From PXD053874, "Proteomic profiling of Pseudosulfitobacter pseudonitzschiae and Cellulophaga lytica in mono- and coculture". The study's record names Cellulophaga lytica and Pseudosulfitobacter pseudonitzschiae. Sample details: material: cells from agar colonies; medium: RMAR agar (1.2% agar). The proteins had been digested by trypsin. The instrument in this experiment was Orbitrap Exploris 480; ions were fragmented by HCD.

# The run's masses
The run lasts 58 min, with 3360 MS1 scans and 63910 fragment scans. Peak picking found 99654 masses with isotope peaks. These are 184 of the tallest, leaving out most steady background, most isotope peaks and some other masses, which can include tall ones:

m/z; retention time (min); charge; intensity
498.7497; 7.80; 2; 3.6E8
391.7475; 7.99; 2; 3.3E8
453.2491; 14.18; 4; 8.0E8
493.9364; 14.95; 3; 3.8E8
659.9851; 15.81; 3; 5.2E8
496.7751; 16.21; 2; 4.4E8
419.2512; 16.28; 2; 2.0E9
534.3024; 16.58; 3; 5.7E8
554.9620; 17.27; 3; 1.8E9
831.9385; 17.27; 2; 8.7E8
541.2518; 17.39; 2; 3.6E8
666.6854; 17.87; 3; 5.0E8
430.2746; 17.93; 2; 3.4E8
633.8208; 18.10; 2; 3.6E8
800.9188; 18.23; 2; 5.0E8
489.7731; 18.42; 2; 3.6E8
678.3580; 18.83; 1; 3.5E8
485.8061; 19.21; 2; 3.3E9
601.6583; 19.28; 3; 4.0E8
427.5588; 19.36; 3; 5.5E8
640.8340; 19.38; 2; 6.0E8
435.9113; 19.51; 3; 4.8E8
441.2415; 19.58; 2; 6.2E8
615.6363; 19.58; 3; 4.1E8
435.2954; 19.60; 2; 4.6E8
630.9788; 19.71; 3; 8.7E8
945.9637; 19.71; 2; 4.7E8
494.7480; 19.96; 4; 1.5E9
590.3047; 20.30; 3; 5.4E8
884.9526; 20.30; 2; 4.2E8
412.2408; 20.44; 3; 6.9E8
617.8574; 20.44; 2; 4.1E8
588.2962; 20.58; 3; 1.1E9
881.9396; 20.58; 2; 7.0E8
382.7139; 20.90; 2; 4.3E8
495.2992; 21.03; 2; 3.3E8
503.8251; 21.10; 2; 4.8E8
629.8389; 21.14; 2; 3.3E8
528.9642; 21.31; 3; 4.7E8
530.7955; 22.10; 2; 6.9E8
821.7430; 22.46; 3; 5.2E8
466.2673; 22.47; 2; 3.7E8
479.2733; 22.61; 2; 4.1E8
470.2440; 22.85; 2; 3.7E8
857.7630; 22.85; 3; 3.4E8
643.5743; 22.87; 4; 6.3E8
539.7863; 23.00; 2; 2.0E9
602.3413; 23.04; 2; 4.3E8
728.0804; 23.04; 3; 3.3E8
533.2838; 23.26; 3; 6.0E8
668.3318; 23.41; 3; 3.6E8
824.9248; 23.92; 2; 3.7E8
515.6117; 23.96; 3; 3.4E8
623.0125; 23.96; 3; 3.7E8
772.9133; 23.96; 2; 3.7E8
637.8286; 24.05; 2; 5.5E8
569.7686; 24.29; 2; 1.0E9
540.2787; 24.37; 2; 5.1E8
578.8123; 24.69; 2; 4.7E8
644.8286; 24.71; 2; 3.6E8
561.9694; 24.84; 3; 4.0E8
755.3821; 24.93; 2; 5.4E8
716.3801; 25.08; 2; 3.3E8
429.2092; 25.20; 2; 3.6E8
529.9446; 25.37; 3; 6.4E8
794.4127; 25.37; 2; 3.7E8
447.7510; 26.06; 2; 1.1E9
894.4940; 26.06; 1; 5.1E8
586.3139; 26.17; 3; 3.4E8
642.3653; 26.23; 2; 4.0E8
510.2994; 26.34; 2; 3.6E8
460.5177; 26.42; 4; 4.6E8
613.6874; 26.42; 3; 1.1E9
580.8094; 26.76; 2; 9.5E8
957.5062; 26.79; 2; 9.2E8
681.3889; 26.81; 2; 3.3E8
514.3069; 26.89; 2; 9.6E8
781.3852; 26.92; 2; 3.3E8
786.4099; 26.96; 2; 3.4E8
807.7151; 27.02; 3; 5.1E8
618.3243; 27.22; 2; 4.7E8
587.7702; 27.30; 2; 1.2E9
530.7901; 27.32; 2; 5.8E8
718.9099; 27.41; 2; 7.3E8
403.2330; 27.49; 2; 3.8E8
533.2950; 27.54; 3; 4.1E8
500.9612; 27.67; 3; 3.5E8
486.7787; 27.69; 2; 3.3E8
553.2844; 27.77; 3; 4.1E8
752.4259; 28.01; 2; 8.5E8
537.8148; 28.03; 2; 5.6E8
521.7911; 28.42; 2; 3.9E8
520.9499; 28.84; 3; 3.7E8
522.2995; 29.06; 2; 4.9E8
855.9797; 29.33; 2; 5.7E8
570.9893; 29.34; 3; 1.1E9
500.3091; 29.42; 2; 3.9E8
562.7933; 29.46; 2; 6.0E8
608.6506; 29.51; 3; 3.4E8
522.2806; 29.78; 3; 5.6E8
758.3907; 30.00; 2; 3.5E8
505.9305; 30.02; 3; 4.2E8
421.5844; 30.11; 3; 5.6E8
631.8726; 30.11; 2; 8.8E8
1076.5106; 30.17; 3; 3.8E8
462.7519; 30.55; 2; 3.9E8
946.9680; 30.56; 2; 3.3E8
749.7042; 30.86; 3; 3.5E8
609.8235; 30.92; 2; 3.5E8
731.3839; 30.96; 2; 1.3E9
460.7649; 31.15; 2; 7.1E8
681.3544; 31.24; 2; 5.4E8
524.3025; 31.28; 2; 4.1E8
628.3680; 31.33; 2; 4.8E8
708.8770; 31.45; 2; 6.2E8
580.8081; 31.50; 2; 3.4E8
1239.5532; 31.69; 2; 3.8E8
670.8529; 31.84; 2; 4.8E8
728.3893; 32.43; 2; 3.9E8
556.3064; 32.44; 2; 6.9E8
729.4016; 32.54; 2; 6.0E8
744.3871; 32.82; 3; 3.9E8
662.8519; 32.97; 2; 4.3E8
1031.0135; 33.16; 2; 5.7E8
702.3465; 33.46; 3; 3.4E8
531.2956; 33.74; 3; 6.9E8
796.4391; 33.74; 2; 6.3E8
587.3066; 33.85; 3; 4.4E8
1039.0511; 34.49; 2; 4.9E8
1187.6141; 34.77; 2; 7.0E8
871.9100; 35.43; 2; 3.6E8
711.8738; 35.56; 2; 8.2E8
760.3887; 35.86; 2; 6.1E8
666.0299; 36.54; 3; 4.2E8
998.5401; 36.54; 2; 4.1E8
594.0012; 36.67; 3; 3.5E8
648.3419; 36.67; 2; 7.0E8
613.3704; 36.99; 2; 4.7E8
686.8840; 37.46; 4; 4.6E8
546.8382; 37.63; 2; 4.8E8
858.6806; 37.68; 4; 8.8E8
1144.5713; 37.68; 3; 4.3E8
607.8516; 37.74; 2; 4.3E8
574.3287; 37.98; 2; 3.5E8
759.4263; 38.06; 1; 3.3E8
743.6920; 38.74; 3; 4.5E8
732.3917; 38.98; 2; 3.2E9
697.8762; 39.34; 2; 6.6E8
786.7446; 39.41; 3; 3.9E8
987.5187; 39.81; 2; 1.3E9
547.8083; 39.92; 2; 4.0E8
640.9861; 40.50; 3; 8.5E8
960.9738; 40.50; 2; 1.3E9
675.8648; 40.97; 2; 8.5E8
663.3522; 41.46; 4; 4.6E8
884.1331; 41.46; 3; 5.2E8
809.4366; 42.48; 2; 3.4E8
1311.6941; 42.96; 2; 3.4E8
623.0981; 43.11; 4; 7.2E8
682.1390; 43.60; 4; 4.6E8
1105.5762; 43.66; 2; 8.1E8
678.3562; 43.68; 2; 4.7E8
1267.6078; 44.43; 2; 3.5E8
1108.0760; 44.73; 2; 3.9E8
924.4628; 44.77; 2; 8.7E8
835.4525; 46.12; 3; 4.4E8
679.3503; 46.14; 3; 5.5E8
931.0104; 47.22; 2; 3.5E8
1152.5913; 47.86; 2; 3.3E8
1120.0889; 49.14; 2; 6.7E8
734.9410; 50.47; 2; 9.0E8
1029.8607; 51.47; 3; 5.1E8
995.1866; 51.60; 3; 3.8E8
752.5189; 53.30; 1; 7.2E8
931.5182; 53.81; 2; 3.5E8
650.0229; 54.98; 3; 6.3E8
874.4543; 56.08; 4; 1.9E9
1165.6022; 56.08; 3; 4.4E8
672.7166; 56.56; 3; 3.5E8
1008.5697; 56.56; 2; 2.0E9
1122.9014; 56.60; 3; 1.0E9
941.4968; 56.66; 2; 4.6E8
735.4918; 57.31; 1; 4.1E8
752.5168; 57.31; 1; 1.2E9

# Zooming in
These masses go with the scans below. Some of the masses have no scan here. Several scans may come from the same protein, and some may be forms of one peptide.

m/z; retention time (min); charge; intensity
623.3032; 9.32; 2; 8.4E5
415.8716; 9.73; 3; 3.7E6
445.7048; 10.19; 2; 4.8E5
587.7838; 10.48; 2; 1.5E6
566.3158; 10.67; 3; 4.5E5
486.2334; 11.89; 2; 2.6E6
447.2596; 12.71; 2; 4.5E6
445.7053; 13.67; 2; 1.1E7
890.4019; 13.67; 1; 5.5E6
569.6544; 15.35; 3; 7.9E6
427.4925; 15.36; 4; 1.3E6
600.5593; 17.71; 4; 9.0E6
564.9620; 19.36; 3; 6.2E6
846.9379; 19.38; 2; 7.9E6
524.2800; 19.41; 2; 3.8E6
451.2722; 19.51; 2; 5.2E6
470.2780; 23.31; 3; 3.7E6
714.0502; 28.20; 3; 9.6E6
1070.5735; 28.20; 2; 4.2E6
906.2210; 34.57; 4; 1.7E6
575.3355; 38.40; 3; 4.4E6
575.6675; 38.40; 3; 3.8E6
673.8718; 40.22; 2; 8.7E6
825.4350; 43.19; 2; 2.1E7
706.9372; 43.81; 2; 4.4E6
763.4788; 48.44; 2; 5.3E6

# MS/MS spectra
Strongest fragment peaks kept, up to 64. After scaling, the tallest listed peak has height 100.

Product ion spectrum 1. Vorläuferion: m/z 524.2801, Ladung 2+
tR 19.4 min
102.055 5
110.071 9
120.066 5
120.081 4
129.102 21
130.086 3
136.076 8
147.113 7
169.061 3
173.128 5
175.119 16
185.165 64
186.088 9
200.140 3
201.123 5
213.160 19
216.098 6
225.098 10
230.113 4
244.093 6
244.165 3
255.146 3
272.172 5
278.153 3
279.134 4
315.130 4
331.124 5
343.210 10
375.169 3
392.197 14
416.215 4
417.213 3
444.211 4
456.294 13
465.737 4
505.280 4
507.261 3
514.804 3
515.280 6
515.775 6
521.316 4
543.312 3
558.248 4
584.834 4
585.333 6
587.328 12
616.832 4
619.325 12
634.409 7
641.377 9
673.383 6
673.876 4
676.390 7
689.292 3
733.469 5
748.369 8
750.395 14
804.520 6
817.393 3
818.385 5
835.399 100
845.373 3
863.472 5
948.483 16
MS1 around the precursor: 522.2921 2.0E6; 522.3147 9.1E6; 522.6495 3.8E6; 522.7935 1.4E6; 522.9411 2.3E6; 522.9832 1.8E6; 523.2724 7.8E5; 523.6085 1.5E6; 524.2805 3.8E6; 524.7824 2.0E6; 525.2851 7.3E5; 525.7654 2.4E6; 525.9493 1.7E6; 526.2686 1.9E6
Rank 1: VLSENINMK
Assignment confidence: very high
Next best: none
Protein: Nucleotide sugar dehydrogenase (Celly_2638, F0R9W0)
Explained peaks:
147.11	y1
278.15	y2
392.20	y3
505.28	y4
619.33	y5
748.37	y6
835.40	y7
948.48	y8
213.16	b2
129.10	y1-H2O
130.09	y1-NH3
375.17	y3-NH3
817.39	y7-H2O
465.74	y8-H2O²⁺
185.17	a2
515.28	prec-H2O²⁺
173.13	LS-CO internal
201.12	LS internal
331.12	SEN internal
444.21	LSEN internal
102.06	immonium E
Probably co-isolated: NEAVLAFKR, 2+, precursor 524.30. Ions: y1 175.12, b2 244.09, b3 315.13, y4 521.32, y5 634.41, y6 733.47

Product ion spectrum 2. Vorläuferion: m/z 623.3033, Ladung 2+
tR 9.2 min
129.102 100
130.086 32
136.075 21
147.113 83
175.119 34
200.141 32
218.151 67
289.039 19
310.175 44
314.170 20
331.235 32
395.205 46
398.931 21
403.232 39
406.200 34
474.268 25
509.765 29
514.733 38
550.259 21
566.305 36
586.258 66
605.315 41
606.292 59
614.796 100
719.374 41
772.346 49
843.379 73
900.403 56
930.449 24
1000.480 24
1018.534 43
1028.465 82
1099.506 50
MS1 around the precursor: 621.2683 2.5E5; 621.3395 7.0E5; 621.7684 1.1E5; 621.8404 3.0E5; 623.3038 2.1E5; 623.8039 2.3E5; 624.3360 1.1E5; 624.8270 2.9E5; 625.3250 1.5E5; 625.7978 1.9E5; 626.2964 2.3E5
Rank 1: AQRDDWAGQAK
Assignment confidence: very high
Next best: none
Protein: Polysulphide reductase NrfD (Celly_1858, F0RCI4)
Explained peaks:
147.11	y1
218.15	y2
403.23	y4
474.27	y5
586.26	b5
772.35	b6
843.38	b7
900.40	b8
1028.47	b9
514.73	b9²⁺
1099.51	b10
550.26	b10²⁺
129.10	y1-H2O
130.09	y1-NH3
200.14	y2-H2O
614.80	prec-NH3²⁺

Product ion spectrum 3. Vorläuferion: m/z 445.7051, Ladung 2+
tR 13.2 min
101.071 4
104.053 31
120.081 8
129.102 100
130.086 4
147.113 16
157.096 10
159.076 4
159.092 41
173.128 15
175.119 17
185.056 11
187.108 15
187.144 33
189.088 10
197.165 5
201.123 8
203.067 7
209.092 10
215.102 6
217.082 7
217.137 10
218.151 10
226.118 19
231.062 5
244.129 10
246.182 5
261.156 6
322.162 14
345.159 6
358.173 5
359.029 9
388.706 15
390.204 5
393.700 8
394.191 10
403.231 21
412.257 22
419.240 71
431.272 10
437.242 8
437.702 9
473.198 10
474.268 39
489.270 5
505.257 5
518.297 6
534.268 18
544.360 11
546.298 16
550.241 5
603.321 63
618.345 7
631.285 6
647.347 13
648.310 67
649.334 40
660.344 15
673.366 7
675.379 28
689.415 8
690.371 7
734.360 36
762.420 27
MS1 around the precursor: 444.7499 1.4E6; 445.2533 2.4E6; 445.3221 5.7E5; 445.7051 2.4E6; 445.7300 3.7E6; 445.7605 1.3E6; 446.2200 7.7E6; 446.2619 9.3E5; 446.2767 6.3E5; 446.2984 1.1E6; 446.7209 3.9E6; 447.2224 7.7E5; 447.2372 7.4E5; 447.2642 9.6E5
Against scan 2, this peptide measures about 355.20 Da lighter. Recurring here: that scan's y1, y2, y4 and y5. Moved by the same mass: scan 2's b5 to 231.06 (b2 here).
Rank 1: DDWAGQAK
Assignment confidence: very high
Next best: none
Protein: Polysulphide reductase NrfD (Celly_1858, F0RCI4)
Explained peaks:
147.11	y1
218.15	y2
403.23	y4
474.27	y5
660.34	y6
231.06	b2
129.10	y1-H2O
130.09	y1-NH3
201.12	y2-NH3
322.16	y6-NH3²⁺
203.07	a2
101.07	immonium Q
159.09	immonium W
Probably co-isolated: DKNDPFR, 2+, precursor 446.22. Ions: y1 175.12, b2 244.13, b3 358.17, y3 419.24, b4 473.20, y4 534.27, y5 648.31

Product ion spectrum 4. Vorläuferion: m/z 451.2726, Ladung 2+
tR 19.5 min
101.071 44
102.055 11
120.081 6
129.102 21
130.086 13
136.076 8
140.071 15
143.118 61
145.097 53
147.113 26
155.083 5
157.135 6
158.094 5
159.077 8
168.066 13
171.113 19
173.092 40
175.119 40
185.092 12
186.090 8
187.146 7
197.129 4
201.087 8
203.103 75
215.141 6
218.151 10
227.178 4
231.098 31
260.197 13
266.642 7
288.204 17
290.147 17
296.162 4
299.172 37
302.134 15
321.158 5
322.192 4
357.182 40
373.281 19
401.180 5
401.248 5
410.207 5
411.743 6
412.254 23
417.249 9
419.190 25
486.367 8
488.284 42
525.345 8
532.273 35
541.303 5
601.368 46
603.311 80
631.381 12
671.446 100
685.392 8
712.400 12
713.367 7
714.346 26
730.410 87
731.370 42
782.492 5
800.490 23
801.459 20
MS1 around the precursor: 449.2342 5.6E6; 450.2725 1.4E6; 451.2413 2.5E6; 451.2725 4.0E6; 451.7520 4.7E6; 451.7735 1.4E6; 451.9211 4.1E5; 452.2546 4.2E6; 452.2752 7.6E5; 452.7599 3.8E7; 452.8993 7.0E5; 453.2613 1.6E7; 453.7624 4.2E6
Rank 1: TEGQILIK
Assignment confidence: very high
Next best: none
Protein: DUF4294 domain-containing protein (Celly_0303, F0RHM9)
Explained peaks:
147.11	y1
260.20	y2
373.28	y3
486.37	y4
671.45	y6
800.49	y7
231.10	b2
129.10	y1-H2O
130.09	y1-NH3
203.10	a2
412.25	GQIL internal
101.07	immonium Q
102.06	immonium E
Probably co-isolated: GLQALEDR, 2+, precursor 451.24. Ions: b2 171.11, y1 175.12, y2 290.15, b3 299.17, y3 419.19, y4 532.27, y5 603.31, y6 731.37

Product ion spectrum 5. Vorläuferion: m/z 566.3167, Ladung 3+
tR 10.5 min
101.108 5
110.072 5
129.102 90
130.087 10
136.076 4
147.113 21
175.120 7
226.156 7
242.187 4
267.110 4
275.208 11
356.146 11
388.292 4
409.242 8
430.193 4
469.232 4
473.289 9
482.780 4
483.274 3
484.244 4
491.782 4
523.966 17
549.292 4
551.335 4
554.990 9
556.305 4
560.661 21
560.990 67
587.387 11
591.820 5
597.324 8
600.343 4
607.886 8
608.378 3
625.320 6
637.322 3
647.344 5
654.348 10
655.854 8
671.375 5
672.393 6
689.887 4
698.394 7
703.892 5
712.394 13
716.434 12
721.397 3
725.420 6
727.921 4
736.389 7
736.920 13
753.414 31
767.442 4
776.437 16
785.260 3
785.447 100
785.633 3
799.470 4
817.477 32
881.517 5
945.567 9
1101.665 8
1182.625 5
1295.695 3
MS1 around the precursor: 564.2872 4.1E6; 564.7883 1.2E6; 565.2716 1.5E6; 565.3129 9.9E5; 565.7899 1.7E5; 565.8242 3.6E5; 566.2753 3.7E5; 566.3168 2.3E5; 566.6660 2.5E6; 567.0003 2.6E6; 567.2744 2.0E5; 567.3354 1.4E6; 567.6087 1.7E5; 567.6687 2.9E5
Rank 1: not identified

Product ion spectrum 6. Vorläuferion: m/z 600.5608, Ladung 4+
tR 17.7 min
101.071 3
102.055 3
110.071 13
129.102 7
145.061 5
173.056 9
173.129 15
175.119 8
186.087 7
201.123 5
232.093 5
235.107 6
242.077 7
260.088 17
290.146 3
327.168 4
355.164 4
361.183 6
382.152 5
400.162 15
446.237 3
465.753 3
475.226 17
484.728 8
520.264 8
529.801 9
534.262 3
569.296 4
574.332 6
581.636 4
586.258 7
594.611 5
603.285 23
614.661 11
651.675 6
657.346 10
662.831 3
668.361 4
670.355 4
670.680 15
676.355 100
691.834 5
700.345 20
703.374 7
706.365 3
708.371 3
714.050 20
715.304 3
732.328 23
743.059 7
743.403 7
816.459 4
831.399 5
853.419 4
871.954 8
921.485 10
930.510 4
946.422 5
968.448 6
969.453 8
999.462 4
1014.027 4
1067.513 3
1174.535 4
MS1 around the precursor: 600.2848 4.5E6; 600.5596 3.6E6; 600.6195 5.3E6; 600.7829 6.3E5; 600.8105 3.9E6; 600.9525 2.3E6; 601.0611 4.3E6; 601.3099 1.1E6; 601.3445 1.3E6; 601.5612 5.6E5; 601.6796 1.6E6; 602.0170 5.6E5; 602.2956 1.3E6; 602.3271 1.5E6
Rank 1: no peptide assigned
Several fragments fit a peptide of similar m/z: DFHPKVEDVEQNADR, 3+, precursor 600.29. Ions: y1 175.12, y2 290.15, y3 361.18, b3 400.16, y4 475.23, y5 603.29, y6 732.33, y7 831.40, b7 853.42, y8 946.42, b8 968.45, b9 1067.51, y10 1174.54

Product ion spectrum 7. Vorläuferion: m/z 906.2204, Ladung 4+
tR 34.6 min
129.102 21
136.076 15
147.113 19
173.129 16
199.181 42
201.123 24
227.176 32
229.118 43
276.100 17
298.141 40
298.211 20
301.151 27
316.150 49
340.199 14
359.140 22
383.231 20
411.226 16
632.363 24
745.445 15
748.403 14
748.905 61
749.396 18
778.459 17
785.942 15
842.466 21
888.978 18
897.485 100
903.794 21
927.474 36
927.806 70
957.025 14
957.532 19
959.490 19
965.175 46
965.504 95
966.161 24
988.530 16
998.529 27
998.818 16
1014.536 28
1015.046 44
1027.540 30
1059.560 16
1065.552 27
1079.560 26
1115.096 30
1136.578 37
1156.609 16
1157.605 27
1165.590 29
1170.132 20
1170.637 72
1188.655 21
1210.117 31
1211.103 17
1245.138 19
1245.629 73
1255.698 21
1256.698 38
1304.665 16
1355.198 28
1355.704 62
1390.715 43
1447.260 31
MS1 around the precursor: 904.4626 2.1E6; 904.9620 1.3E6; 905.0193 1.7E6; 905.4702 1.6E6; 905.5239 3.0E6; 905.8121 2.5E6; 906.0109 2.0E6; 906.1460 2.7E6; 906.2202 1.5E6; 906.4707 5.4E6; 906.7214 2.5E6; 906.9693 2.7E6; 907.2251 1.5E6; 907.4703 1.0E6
Rank 1: none found

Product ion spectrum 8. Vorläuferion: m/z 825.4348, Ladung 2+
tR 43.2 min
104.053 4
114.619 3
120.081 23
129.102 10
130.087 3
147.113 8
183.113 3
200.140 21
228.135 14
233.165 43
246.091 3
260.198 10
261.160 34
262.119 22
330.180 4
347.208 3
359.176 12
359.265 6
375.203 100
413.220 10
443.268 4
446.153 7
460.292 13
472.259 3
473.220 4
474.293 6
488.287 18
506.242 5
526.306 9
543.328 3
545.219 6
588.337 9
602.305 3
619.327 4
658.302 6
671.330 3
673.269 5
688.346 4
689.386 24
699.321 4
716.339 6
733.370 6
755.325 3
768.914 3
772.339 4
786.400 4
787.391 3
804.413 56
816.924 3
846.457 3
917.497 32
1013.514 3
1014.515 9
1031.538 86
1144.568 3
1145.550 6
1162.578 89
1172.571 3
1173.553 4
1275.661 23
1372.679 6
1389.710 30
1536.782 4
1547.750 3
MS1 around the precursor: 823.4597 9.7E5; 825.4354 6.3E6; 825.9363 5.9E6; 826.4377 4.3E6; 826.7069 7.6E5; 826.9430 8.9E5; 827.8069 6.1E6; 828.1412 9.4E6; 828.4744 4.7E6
Rank 1: IFNLMNIDTNDVLK
Assignment confidence: very high
Next best: none
Protein: Nucleotide sugar dehydrogenase (Celly_2638, F0R9W0)
Explained peaks:
147.11	y1
260.20	y2
359.27	y3
474.29	y4
588.34	y5
689.39	y6
804.41	y7
917.50	y8
1031.54	y9
1162.58	y10
1275.66	y11
1389.71	y12
1536.78	y13
261.16	b2
375.20	b3
488.29	b4
619.33	b5
733.37	b6
846.46	b7
129.10	y1-H2O
130.09	y1-NH3
786.40	y7-H2O
787.39	y7-NH3
1014.52	y9-NH3
1144.57	y10-H2O
1145.55	y10-NH3
602.31	b5-NH3
716.34	b6-NH3
233.17	a2
347.21	a3
460.29	a4
816.92	prec-NH3²⁺
200.14	NL-CO internal
228.14	NL internal
246.09	MN internal
262.12	FN internal
359.18	NLM internal
446.15	DTND internal
472.26	LMNI internal
473.22	NLMN internal
506.24	FNLM internal
104.05	immonium M
120.08	immonium F

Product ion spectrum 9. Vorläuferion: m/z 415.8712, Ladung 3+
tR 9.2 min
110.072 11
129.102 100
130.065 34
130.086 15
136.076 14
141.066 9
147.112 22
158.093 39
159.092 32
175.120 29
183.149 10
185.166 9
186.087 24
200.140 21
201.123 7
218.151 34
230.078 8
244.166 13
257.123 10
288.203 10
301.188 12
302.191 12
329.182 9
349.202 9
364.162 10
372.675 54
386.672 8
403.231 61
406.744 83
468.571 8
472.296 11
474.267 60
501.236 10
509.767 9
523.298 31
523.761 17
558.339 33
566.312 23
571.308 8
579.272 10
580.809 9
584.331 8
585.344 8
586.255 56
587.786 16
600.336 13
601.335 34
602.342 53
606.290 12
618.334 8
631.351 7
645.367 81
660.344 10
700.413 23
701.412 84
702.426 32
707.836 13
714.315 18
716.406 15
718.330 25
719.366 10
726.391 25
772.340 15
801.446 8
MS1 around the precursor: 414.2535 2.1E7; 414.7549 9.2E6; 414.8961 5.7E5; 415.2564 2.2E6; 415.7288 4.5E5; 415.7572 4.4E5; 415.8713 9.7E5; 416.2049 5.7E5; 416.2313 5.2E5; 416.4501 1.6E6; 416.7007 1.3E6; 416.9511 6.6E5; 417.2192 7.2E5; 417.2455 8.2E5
The same neutral mass as scan 2, at another charge and at about the same time. Shared peaks include scan 2's b5, b6, y1, y2, y4 and y5.
Rank 1: AQRDDWAGQAK
Assignment confidence: very high
Next best: none
Protein: Polysulphide reductase NrfD (Celly_1858, F0RCI4)
Explained peaks:
147.11	y1
218.15	y2
403.23	y4
474.27	y5
660.34	y6
523.76	y9²⁺
587.79	y10²⁺
586.26	b5
772.34	b6
386.67	b6²⁺
129.10	y1-H2O
130.09	y1-NH3
200.14	y2-H2O
201.12	y2-NH3
329.18	y3-NH3
579.27	y10-NH3²⁺
257.12	AGQ internal
159.09	immonium W

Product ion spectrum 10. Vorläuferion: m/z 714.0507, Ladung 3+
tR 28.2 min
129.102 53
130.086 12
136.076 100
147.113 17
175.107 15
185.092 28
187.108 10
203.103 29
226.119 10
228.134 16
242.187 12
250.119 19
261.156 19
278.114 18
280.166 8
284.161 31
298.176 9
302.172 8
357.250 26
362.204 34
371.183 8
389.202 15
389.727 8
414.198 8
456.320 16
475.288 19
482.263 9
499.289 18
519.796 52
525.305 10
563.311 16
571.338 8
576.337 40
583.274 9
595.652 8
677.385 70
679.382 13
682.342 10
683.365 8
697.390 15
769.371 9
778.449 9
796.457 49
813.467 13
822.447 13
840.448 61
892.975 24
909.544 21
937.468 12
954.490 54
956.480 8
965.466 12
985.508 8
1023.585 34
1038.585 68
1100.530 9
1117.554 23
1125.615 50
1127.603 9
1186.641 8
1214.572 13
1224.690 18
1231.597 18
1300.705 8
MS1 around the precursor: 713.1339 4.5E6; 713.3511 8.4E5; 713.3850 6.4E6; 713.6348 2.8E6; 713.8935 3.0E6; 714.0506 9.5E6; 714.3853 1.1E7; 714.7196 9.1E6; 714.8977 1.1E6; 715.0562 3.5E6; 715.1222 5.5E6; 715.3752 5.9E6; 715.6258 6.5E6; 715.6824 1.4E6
Rank 1: LKEQPTVLNYNYTTLTNK
Assignment confidence: very high
Next best: none
Protein: DUF4294 domain-containing protein (Celly_0303, F0RHM9)
Explained peaks:
147.11	y1
261.16	y2
362.20	y3
475.29	y4
576.34	y5
677.39	y6
840.45	y7
954.49	y8
1117.55	y9
1231.60	y10
242.19	b2
499.29	b4
697.39	b6
796.46	b7
909.54	b8
1023.59	b9
1186.64	b10
129.10	y1-H2O
130.09	y1-NH3
937.47	y8-NH3
1100.53	y9-NH3
1214.57	y10-NH3
482.26	b4-NH3
679.38	b6-H2O
778.45	b7-H2O
389.73	b7-H2O²⁺
175.11	TT-CO internal
185.09	TT-H2O internal
203.10	TT internal
226.12	QP internal
228.13	LN internal
250.12	NY-CO internal
278.11	NY internal
280.17	PTV-H2O internal
298.18	PTV internal
525.31	PTVLN internal
136.08	immonium Y

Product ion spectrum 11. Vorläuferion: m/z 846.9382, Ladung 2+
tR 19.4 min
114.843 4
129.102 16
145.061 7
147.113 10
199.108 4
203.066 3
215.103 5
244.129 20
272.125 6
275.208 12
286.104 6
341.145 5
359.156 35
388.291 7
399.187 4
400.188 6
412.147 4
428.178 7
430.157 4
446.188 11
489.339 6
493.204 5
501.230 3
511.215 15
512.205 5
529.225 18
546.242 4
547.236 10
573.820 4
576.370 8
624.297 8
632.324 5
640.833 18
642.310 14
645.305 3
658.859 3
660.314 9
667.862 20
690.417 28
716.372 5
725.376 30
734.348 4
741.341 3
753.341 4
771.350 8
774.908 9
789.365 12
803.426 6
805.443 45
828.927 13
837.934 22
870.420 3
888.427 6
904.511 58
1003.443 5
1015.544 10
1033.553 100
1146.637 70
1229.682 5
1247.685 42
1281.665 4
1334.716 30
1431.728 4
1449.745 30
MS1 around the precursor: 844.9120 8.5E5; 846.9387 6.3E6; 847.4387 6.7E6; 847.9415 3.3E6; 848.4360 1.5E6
Rank 1: SGVDSTLEVDNSTLKK
Assignment confidence: very high
Next best: none
Protein: Nucleotide sugar dehydrogenase (Celly_2638, F0R9W0)
Explained peaks:
147.11	y1
275.21	y2
388.29	y3
489.34	y4
576.37	y5
690.42	y6
805.44	y7
904.51	y8
1033.55	y9
1146.64	y10
573.82	y10²⁺
1247.69	y11
1334.72	y12
667.86	y12²⁺
1449.75	y13
725.38	y13²⁺
774.91	y14²⁺
803.43	y15²⁺
145.06	b2
244.13	b3
359.16	b4
446.19	b5
547.24	b6
660.31	b7
789.37	b8
888.43	b9
129.10	y1-H2O
1015.54	y9-H2O
1229.68	y11-H2O
658.86	y12-H2O²⁺
1431.73	y13-H2O
716.37	y13-H2O²⁺
341.15	b4-H2O
428.18	b5-H2O
529.23	b6-H2O
642.31	b7-H2O
771.35	b8-H2O
870.42	b9-H2O
632.32	a7
837.93	prec-H2O²⁺
203.07	DS internal
215.10	VD internal
272.13	GVD internal

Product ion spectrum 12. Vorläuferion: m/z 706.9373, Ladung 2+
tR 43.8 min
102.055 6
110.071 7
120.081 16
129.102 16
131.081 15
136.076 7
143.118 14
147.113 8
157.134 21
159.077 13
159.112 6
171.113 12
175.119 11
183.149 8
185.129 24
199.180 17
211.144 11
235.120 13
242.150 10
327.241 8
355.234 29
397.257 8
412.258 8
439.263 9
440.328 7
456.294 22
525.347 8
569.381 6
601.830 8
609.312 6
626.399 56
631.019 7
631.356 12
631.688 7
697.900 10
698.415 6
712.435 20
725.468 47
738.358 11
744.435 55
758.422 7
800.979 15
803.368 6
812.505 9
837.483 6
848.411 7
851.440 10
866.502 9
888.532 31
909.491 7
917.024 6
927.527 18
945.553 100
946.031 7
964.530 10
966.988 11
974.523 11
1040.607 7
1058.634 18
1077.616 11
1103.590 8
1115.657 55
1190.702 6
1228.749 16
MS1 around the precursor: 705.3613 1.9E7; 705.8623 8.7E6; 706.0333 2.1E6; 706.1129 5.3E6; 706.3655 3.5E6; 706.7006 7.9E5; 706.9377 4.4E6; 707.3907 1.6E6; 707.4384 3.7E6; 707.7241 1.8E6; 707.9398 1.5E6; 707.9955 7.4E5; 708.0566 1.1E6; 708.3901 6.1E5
Rank 1: AIIGLGYVGLPLAR
Assignment confidence: very high
Next best: none
Protein: Nucleotide sugar dehydrogenase (Celly_2638, F0R9W0)
Explained peaks:
175.12	y1
456.29	y4
569.38	y5
626.40	y6
725.47	y7
888.53	y8
945.55	y9
1058.63	y10
1115.66	y11
1228.75	y12
185.13	b2
355.23	b4
439.26	y4-NH3
157.13	a2
327.24	a4
143.12	IG-CO internal
171.11	IG internal
183.15	LP-CO internal
211.14	LP internal
136.08	immonium Y

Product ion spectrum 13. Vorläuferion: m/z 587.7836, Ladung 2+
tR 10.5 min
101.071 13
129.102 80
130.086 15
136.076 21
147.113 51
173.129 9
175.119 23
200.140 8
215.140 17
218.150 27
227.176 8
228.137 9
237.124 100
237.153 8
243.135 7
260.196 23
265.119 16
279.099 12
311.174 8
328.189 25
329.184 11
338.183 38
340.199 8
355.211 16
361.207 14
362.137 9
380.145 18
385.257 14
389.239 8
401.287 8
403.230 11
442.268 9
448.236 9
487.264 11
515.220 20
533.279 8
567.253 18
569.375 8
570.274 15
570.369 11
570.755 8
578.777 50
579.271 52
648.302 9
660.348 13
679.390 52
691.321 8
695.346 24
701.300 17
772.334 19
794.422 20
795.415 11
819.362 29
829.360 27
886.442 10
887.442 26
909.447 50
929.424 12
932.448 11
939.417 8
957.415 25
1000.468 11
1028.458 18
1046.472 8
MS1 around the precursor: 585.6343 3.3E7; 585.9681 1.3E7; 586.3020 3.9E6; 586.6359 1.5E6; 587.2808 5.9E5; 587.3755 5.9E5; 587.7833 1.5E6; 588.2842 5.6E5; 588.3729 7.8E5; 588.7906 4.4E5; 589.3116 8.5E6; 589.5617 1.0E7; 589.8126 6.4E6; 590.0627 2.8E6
Relative to scan 9, this peptide measures about 71.04 Da lighter. Shared peaks include that scan's y1, y2, y4 and y6. Shifted by that mass: scan 9's b5 to 515.22 (b4 here), b6 to 701.30 (b5 here).
Rank 1: QRDDWAGQAK
Assignment confidence: very high
Next best: none
Protein: Polysulphide reductase NrfD (Celly_1858, F0RCI4)
Explained peaks:
147.11	y1
218.15	y2
403.23	y4
660.35	y6
515.22	b4
701.30	b5
772.33	b6
829.36	b7
957.42	b8
1028.46	b9
129.10	y1-H2O
130.09	y1-NH3
200.14	y2-H2O
329.18	y3-NH3
939.42	b8-H2O
101.07	a1
929.42	a8
578.78	prec-H2O²⁺
579.27	prec-NH3²⁺

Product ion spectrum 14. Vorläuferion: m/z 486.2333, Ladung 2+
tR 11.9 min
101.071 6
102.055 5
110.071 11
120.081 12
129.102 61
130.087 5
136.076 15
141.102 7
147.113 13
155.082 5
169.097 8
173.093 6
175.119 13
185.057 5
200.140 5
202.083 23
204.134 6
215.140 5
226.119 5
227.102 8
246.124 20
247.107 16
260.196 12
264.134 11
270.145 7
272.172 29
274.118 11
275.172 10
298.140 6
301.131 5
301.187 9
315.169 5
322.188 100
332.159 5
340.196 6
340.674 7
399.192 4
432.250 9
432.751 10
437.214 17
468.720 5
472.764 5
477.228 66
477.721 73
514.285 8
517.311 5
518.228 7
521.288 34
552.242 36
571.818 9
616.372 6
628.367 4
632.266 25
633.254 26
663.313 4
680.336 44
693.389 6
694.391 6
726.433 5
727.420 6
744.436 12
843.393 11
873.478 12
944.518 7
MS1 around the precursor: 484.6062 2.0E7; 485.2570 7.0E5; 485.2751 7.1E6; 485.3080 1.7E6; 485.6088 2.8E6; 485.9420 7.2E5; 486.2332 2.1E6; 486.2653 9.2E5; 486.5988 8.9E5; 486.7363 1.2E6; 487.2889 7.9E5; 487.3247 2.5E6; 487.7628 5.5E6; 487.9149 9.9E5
Rank 1: not identified

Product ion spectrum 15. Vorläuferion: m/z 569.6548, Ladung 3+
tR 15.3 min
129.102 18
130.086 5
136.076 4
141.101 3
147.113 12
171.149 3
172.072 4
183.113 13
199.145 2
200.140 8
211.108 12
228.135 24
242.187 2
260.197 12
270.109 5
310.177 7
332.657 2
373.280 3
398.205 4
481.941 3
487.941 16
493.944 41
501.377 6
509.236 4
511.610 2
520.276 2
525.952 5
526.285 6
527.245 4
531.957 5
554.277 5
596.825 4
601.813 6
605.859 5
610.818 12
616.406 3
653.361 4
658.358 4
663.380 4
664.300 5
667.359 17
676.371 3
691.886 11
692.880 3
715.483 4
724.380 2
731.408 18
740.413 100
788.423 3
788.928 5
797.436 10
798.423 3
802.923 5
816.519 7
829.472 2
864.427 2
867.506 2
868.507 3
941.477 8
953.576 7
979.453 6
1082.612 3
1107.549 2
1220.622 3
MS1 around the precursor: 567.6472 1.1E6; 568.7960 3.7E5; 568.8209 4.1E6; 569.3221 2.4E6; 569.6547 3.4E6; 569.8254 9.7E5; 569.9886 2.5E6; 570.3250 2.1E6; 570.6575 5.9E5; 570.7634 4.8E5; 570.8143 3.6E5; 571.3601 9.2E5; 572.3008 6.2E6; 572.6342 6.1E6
Rank 1: INPGDKEHTVDKILK
Assignment confidence: very high
Next best: none
Protein: Nucleotide sugar dehydrogenase (Celly_2638, F0R9W0)
Explained peaks:
147.11	y1
260.20	y2
373.28	y3
501.38	y4
616.41	y5
816.52	y7
953.58	y8
1082.61	y9
605.86	y10²⁺
663.38	y11²⁺
691.89	y12²⁺
740.41	y13²⁺
493.94	y13³⁺
797.44	y14²⁺
531.96	y14³⁺
228.14	b2
724.38	b13²⁺
129.10	y1-H2O
130.09	y1-NH3
242.19	y2-H2O
731.41	y13-H2O²⁺
788.42	y14-H2O²⁺
788.93	y14-NH3²⁺
211.11	b2-NH3
200.14	a2
270.11	PGD internal
398.21	PGDK internal
527.25	PGDKE internal

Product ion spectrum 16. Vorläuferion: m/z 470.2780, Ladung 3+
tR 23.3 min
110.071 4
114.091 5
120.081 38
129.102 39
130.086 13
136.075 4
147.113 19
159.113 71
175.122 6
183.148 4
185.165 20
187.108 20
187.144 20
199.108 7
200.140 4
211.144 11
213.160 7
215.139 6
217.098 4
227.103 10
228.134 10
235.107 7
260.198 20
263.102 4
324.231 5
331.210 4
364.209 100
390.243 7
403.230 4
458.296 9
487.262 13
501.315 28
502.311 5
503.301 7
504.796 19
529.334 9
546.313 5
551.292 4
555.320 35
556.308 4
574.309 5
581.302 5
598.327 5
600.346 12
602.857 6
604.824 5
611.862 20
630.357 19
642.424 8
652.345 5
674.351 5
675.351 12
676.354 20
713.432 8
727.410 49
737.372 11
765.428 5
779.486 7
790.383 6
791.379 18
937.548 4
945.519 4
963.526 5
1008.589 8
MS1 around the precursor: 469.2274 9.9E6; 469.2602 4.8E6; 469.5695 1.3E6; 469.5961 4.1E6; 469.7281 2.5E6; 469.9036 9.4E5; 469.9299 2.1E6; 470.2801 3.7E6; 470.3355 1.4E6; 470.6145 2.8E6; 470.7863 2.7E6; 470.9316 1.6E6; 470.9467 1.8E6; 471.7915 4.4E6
Rank 1: SVITAGTHLAPTIK
Assignment confidence: very high
Next best: none
Protein: Nucleotide sugar dehydrogenase (Celly_2638, F0R9W0)
Explained peaks:
147.11	y1
260.20	y2
458.30	y4
529.33	y5
642.42	y6
779.49	y7
390.24	y7²⁺
937.55	y9
1008.59	y10
504.80	y10²⁺
555.32	y11²⁺
611.86	y12²⁺
187.11	b2
129.10	y1-H2O
130.09	y1-NH3
546.31	y11-H2O²⁺
602.86	y12-H2O²⁺
159.11	a2
110.07	immonium H
Probably co-isolated: LVPEGIVGR, 2+, precursor 470.29. Ions: b2 213.16, y3 331.21, y5 501.32, y6 630.36, y7 727.41

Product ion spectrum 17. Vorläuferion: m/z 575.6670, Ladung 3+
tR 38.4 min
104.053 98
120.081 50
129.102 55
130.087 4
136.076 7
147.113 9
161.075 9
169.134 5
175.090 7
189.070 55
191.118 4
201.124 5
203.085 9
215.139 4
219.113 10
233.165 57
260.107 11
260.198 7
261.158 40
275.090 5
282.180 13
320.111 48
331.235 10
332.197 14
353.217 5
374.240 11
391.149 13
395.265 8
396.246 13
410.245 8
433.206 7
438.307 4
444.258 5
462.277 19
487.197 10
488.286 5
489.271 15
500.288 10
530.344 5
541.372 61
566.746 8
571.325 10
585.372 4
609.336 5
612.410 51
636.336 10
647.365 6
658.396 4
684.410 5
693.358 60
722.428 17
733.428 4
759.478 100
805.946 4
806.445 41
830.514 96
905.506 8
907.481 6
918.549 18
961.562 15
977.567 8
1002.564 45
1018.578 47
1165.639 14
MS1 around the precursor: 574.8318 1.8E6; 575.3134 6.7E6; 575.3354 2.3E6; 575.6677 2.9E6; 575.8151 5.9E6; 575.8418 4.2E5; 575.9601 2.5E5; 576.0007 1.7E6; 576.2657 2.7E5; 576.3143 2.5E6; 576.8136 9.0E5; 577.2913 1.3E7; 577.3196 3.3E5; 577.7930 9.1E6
Rank 1: LFAVKYPVIGFDINK selected as M+1
Assignment confidence: very high
Next best: none
Protein: Nucleotide sugar dehydrogenase (Celly_2638, F0R9W0)
Explained peaks:
147.11	y1
374.24	y3
489.27	y4
636.34	y5
693.36	y6
806.45	y7
905.51	y8
1002.56	y9
1165.64	y10
647.37	y11²⁺
805.95	y14²⁺
261.16	b2
332.20	b3
722.43	b6
410.25	b7²⁺
918.55	b8
129.10	y1-H2O
130.09	y1-NH3
444.26	y8-H2O²⁺
233.17	a2
433.21	IGFD internal
488.29	VKYP internal
120.08	immonium F
136.08	immonium Y

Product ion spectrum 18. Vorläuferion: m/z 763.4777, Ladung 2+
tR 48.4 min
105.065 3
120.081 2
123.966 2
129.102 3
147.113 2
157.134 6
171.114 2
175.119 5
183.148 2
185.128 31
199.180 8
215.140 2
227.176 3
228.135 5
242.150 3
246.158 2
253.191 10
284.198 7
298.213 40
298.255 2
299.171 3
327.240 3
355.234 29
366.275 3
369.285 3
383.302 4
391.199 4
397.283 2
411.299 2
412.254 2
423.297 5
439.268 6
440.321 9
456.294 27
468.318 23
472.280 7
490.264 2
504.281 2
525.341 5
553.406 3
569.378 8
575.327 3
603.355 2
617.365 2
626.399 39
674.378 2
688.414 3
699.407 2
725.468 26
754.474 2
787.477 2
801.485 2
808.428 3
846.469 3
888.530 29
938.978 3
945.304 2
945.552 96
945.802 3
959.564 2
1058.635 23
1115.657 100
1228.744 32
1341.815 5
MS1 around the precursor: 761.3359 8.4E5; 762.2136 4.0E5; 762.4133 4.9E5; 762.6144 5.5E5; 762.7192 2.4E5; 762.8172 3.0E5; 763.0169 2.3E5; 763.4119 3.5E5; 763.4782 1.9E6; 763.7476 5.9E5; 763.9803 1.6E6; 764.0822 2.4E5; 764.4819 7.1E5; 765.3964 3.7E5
Relative to scan 12, the neutral mass is about 113.08 Da heavier. Recurring here: scan 12's y5, y6, y7, y8, y9, y10, y11 and y12. Moved by the same mass: that scan's b2 to 298.21 (b3 here), b4 to 468.32 (b5 here).
Rank 1: IAIIGLGYVGLPLAR
Assignment confidence: very high
Next best: none
Protein: Nucleotide sugar dehydrogenase (Celly_2638, F0R9W0)
Explained peaks:
175.12	y1
246.16	y2
456.29	y4
569.38	y5
626.40	y6
725.47	y7
888.53	y8
945.55	y9
1058.64	y10
1115.66	y11
1228.74	y12
1341.82	y13
185.13	b2
298.21	b3
411.30	b4
468.32	b5
801.49	b8
439.27	y4-NH3
157.13	a2
383.30	a4
440.32	a5
754.47	prec-H2O²⁺
171.11	IG internal
199.18	II-CO internal
227.18	II internal
228.14	GLG internal
284.20	IIG internal
355.23	AIIG internal
391.20	GLGY internal
397.28	IIGL internal

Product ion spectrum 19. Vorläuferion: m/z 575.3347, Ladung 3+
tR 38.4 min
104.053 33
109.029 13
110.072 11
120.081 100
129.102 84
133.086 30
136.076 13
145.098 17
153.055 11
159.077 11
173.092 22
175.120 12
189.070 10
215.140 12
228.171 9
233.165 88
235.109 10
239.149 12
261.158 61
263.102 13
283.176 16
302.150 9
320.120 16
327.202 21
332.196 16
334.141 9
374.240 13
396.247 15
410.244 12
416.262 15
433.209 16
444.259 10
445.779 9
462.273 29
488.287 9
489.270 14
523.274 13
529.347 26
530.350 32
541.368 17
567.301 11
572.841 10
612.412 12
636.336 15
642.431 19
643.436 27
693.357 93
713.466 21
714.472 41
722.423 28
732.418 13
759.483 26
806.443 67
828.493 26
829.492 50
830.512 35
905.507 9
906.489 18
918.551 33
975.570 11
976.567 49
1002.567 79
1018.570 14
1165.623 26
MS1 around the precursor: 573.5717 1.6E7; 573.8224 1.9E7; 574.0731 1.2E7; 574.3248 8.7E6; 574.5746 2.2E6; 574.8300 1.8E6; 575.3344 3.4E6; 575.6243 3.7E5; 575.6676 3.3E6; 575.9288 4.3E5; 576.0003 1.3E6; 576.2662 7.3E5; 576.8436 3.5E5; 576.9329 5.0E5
Rank 1: LFAVKYPVIGFDINK
Assignment confidence: very high
Next best: none
Protein: Nucleotide sugar dehydrogenase (Celly_2638, F0R9W0)
Explained peaks:
374.24	y3
489.27	y4
636.34	y5
693.36	y6
806.44	y7
905.51	y8
1002.57	y9
1165.62	y10
261.16	b2
332.20	b3
722.42	b6
410.24	b7²⁺
918.55	b8
732.42	b13²⁺
129.10	y1-H2O
444.26	y8-H2O²⁺
233.17	a2
228.17	VK internal
235.11	FD-CO internal
263.10	FD internal
433.21	IGFD internal
462.27	AVKY internal
488.29	VKYP internal
120.08	immonium F
136.08	immonium Y
Probably co-isolated: ATFDALLQIR, 2+, precursor 574.33. Ions: b2 173.09, y1 175.12, y3 416.26, y4 529.35, y5 642.43, y6 713.47, y7 828.49

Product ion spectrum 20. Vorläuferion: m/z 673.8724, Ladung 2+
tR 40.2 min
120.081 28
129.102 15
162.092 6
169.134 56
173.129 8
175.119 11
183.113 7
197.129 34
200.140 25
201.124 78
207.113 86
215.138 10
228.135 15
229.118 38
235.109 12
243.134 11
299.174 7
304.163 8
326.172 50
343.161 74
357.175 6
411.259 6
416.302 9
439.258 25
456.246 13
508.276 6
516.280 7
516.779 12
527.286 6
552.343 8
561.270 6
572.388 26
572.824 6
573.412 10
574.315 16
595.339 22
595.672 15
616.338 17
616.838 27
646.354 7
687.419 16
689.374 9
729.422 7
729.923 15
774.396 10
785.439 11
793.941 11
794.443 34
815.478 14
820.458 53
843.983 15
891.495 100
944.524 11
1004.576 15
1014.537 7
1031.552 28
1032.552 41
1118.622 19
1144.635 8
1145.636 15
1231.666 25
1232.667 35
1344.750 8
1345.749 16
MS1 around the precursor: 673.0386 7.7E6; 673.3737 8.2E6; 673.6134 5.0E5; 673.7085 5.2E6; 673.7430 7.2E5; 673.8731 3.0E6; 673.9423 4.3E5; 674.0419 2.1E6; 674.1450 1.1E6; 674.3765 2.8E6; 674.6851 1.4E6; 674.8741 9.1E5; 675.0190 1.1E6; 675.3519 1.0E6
Rank 1: DINIAFVNELAK
Assignment confidence: high
Next best: none
Protein: Nucleotide sugar dehydrogenase (Celly_2638, F0R9W0)
Explained peaks:
574.32	y5
820.46	y7
891.50	y8
1004.58	y9
1118.62	y10
229.12	b2
343.16	b3
456.25	b4
527.29	b5
129.10	y1-H2O
200.14	y2-H2O
201.12	a2
357.18	NEL internal
120.08	immonium F
Probably co-isolated: SFPVEILSLSEQDGVKLR, 3+, precursor 673.04. Ions: y1 175.12, b2 235.11, y5 572.39, y6 687.42, y7 815.48, y9 1031.55, y10 1144.64, y11 1231.67, y12 1344.75

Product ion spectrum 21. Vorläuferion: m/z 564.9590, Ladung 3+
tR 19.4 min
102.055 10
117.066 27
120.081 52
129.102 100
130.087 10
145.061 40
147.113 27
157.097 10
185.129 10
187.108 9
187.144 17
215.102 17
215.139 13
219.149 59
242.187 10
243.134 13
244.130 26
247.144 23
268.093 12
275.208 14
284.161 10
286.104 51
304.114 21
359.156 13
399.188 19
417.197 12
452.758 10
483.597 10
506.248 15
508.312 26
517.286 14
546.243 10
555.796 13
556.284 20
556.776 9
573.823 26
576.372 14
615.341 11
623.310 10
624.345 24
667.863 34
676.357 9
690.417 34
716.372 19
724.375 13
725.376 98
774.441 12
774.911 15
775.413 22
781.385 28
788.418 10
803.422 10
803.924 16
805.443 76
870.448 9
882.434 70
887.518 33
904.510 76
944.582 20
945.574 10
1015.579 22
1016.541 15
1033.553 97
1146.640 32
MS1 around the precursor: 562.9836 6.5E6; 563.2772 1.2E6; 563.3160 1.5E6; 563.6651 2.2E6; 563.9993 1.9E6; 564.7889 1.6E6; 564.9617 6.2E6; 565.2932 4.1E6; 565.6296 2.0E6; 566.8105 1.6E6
Same neutral mass as scan 11, at another charge and at about the same time. The peaks in common include that scan's y8, y9, y10, y10²⁺, y12²⁺, y13²⁺, y14²⁺ and y15²⁺.
Rank 1: SGVDSTLEVDNSTLKK
Assignment confidence: very high
Next best: none
Protein: Nucleotide sugar dehydrogenase (Celly_2638, F0R9W0)
Explained peaks:
147.11	y1
275.21	y2
576.37	y5
690.42	y6
805.44	y7
904.51	y8
452.76	y8²⁺
1033.55	y9
517.29	y9²⁺
1146.64	y10
573.82	y10²⁺
624.35	y11²⁺
667.86	y12²⁺
725.38	y13²⁺
774.91	y14²⁺
803.42	y15²⁺
145.06	b2
244.13	b3
359.16	b4
129.10	y1-H2O
130.09	y1-NH3
788.42	y7-NH3
615.34	y11-H2O²⁺
716.37	y13-H2O²⁺
117.07	a2
157.10	GV internal
187.11	VD-CO internal
187.14	TL-CO internal
215.10	VD internal
215.14	TL internal
242.19	LK internal
243.13	LE internal
286.10	DST-H2O internal
304.11	DST internal
417.20	DSTL internal
102.06	immonium E
775.41	y14²⁺+i
803.92	y15²⁺+i

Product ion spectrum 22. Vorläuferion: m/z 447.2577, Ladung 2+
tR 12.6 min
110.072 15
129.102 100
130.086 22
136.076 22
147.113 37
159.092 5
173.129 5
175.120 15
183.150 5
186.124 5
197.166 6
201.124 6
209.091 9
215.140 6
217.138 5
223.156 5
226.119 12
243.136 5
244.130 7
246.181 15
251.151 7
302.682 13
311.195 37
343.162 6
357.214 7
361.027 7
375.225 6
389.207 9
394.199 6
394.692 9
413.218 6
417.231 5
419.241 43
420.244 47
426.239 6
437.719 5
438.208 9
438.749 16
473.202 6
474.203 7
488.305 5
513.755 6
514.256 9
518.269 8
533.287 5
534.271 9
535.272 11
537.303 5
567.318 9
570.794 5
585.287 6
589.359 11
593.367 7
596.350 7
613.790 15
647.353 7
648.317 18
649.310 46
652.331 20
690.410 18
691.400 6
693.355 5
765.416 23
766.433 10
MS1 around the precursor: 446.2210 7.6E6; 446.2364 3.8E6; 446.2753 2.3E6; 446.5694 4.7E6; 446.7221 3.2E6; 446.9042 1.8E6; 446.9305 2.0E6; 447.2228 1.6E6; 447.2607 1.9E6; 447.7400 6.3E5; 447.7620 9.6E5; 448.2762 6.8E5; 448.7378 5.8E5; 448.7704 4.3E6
Rank 1: KIDNLYK
Assignment confidence: very high
Next best: none
Protein: Nucleotide sugar dehydrogenase (Celly_2638, F0R9W0)
Explained peaks:
147.11	y1
537.30	y4
652.33	y5
765.42	y6
357.21	b3
129.10	y1-H2O
130.09	y1-NH3
567.32	b5-NH3
438.75	prec-NH3²⁺
136.08	immonium Y

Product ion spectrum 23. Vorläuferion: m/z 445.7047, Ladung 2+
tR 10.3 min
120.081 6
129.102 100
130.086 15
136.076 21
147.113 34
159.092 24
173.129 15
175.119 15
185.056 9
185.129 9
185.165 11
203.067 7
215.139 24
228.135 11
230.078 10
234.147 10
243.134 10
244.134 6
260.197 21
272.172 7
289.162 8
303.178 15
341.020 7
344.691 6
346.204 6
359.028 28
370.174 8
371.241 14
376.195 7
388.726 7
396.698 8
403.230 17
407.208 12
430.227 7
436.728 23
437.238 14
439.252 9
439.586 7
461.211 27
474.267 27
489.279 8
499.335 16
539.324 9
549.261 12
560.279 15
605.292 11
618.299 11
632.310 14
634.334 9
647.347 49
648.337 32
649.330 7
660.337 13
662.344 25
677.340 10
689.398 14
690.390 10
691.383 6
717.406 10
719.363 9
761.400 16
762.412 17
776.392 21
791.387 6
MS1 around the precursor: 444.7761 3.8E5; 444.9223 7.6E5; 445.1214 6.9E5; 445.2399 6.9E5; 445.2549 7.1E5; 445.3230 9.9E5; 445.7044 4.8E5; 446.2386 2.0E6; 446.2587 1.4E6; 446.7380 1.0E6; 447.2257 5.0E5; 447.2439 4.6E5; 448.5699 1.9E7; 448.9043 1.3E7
Same precursor as scan 3, but 3 min earlier. Shared peaks include scan 3's y1, y4 and y5.
Rank 1: DDWAGQAK
Assignment confidence: high
Next best: none
Protein: Polysulphide reductase NrfD (Celly_1858, F0RCI4)
Explained peaks:
147.11	y1
403.23	y4
474.27	y5
129.10	y1-H2O
130.09	y1-NH3
203.07	a2
159.09	immonium W

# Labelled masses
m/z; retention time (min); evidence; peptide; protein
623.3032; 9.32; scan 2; AQRDDWAGQAK; Polysulphide reductase NrfD (F0RCI4)
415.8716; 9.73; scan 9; AQRDDWAGQAK; Polysulphide reductase NrfD (F0RCI4)
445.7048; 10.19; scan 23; DDWAGQAK; Polysulphide reductase NrfD (F0RCI4)
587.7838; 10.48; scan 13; QRDDWAGQAK; Polysulphide reductase NrfD (F0RCI4)
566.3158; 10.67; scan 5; not assigned; -
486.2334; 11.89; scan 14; not assigned; -
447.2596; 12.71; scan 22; KIDNLYK; Nucleotide sugar dehydrogenase (F0R9W0)
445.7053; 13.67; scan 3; DDWAGQAK; Polysulphide reductase NrfD (F0RCI4)
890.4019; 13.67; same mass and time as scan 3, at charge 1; DDWAGQAK; Polysulphide reductase NrfD (F0RCI4)
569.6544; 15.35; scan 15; INPGDKEHTVDKILK; Nucleotide sugar dehydrogenase (F0R9W0)
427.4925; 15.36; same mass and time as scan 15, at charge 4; INPGDKEHTVDKILK; Nucleotide sugar dehydrogenase (F0R9W0)
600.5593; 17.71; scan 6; not assigned; -
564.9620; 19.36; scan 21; SGVDSTLEVDNSTLKK; Nucleotide sugar dehydrogenase (F0R9W0)
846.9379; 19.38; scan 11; SGVDSTLEVDNSTLKK; Nucleotide sugar dehydrogenase (F0R9W0)
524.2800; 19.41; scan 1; VLSENINMK; Nucleotide sugar dehydrogenase (F0R9W0)
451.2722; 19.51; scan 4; TEGQILIK; DUF4294 domain-containing protein (F0RHM9)
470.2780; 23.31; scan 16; SVITAGTHLAPTIK; Nucleotide sugar dehydrogenase (F0R9W0)
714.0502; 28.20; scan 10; LKEQPTVLNYNYTTLTNK; DUF4294 domain-containing protein (F0RHM9)
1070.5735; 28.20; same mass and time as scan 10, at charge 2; LKEQPTVLNYNYTTLTNK; DUF4294 domain-containing protein (F0RHM9)
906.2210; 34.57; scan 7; not assigned; -
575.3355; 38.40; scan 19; LFAVKYPVIGFDINK; Nucleotide sugar dehydrogenase (F0R9W0)
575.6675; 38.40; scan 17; LFAVKYPVIGFDINK selected as M+1; Nucleotide sugar dehydrogenase (F0R9W0)
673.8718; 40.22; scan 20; DINIAFVNELAK; Nucleotide sugar dehydrogenase (F0R9W0)
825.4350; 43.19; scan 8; IFNLMNIDTNDVLK; Nucleotide sugar dehydrogenase (F0R9W0)
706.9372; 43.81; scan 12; AIIGLGYVGLPLAR; Nucleotide sugar dehydrogenase (F0R9W0)
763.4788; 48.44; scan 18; IAIIGLGYVGLPLAR; Nucleotide sugar dehydrogenase (F0R9W0)

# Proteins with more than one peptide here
- Scans 1, 8, 11, 12, 15, 16, 17, 18, 19, 20, 21 and 22: 10 peptides of Nucleotide sugar dehydrogenase (Celly_2638, F0R9W0). These scans cover residues 4-33, 41-65, 159-173, 185-205 and 219-244 of its 424 residues.
- Scans 2, 3, 9, 13 and 23: 3 peptides of Polysulphide reductase NrfD (Celly_1858, F0RCI4). These scans cover residues 563-573 of its 579 residues.
- Scans 4 and 10: 2 peptides of DUF4294 domain-containing protein (Celly_0303, F0RHM9). These scans cover residues 131-138 and 203-220 of its 227 residues.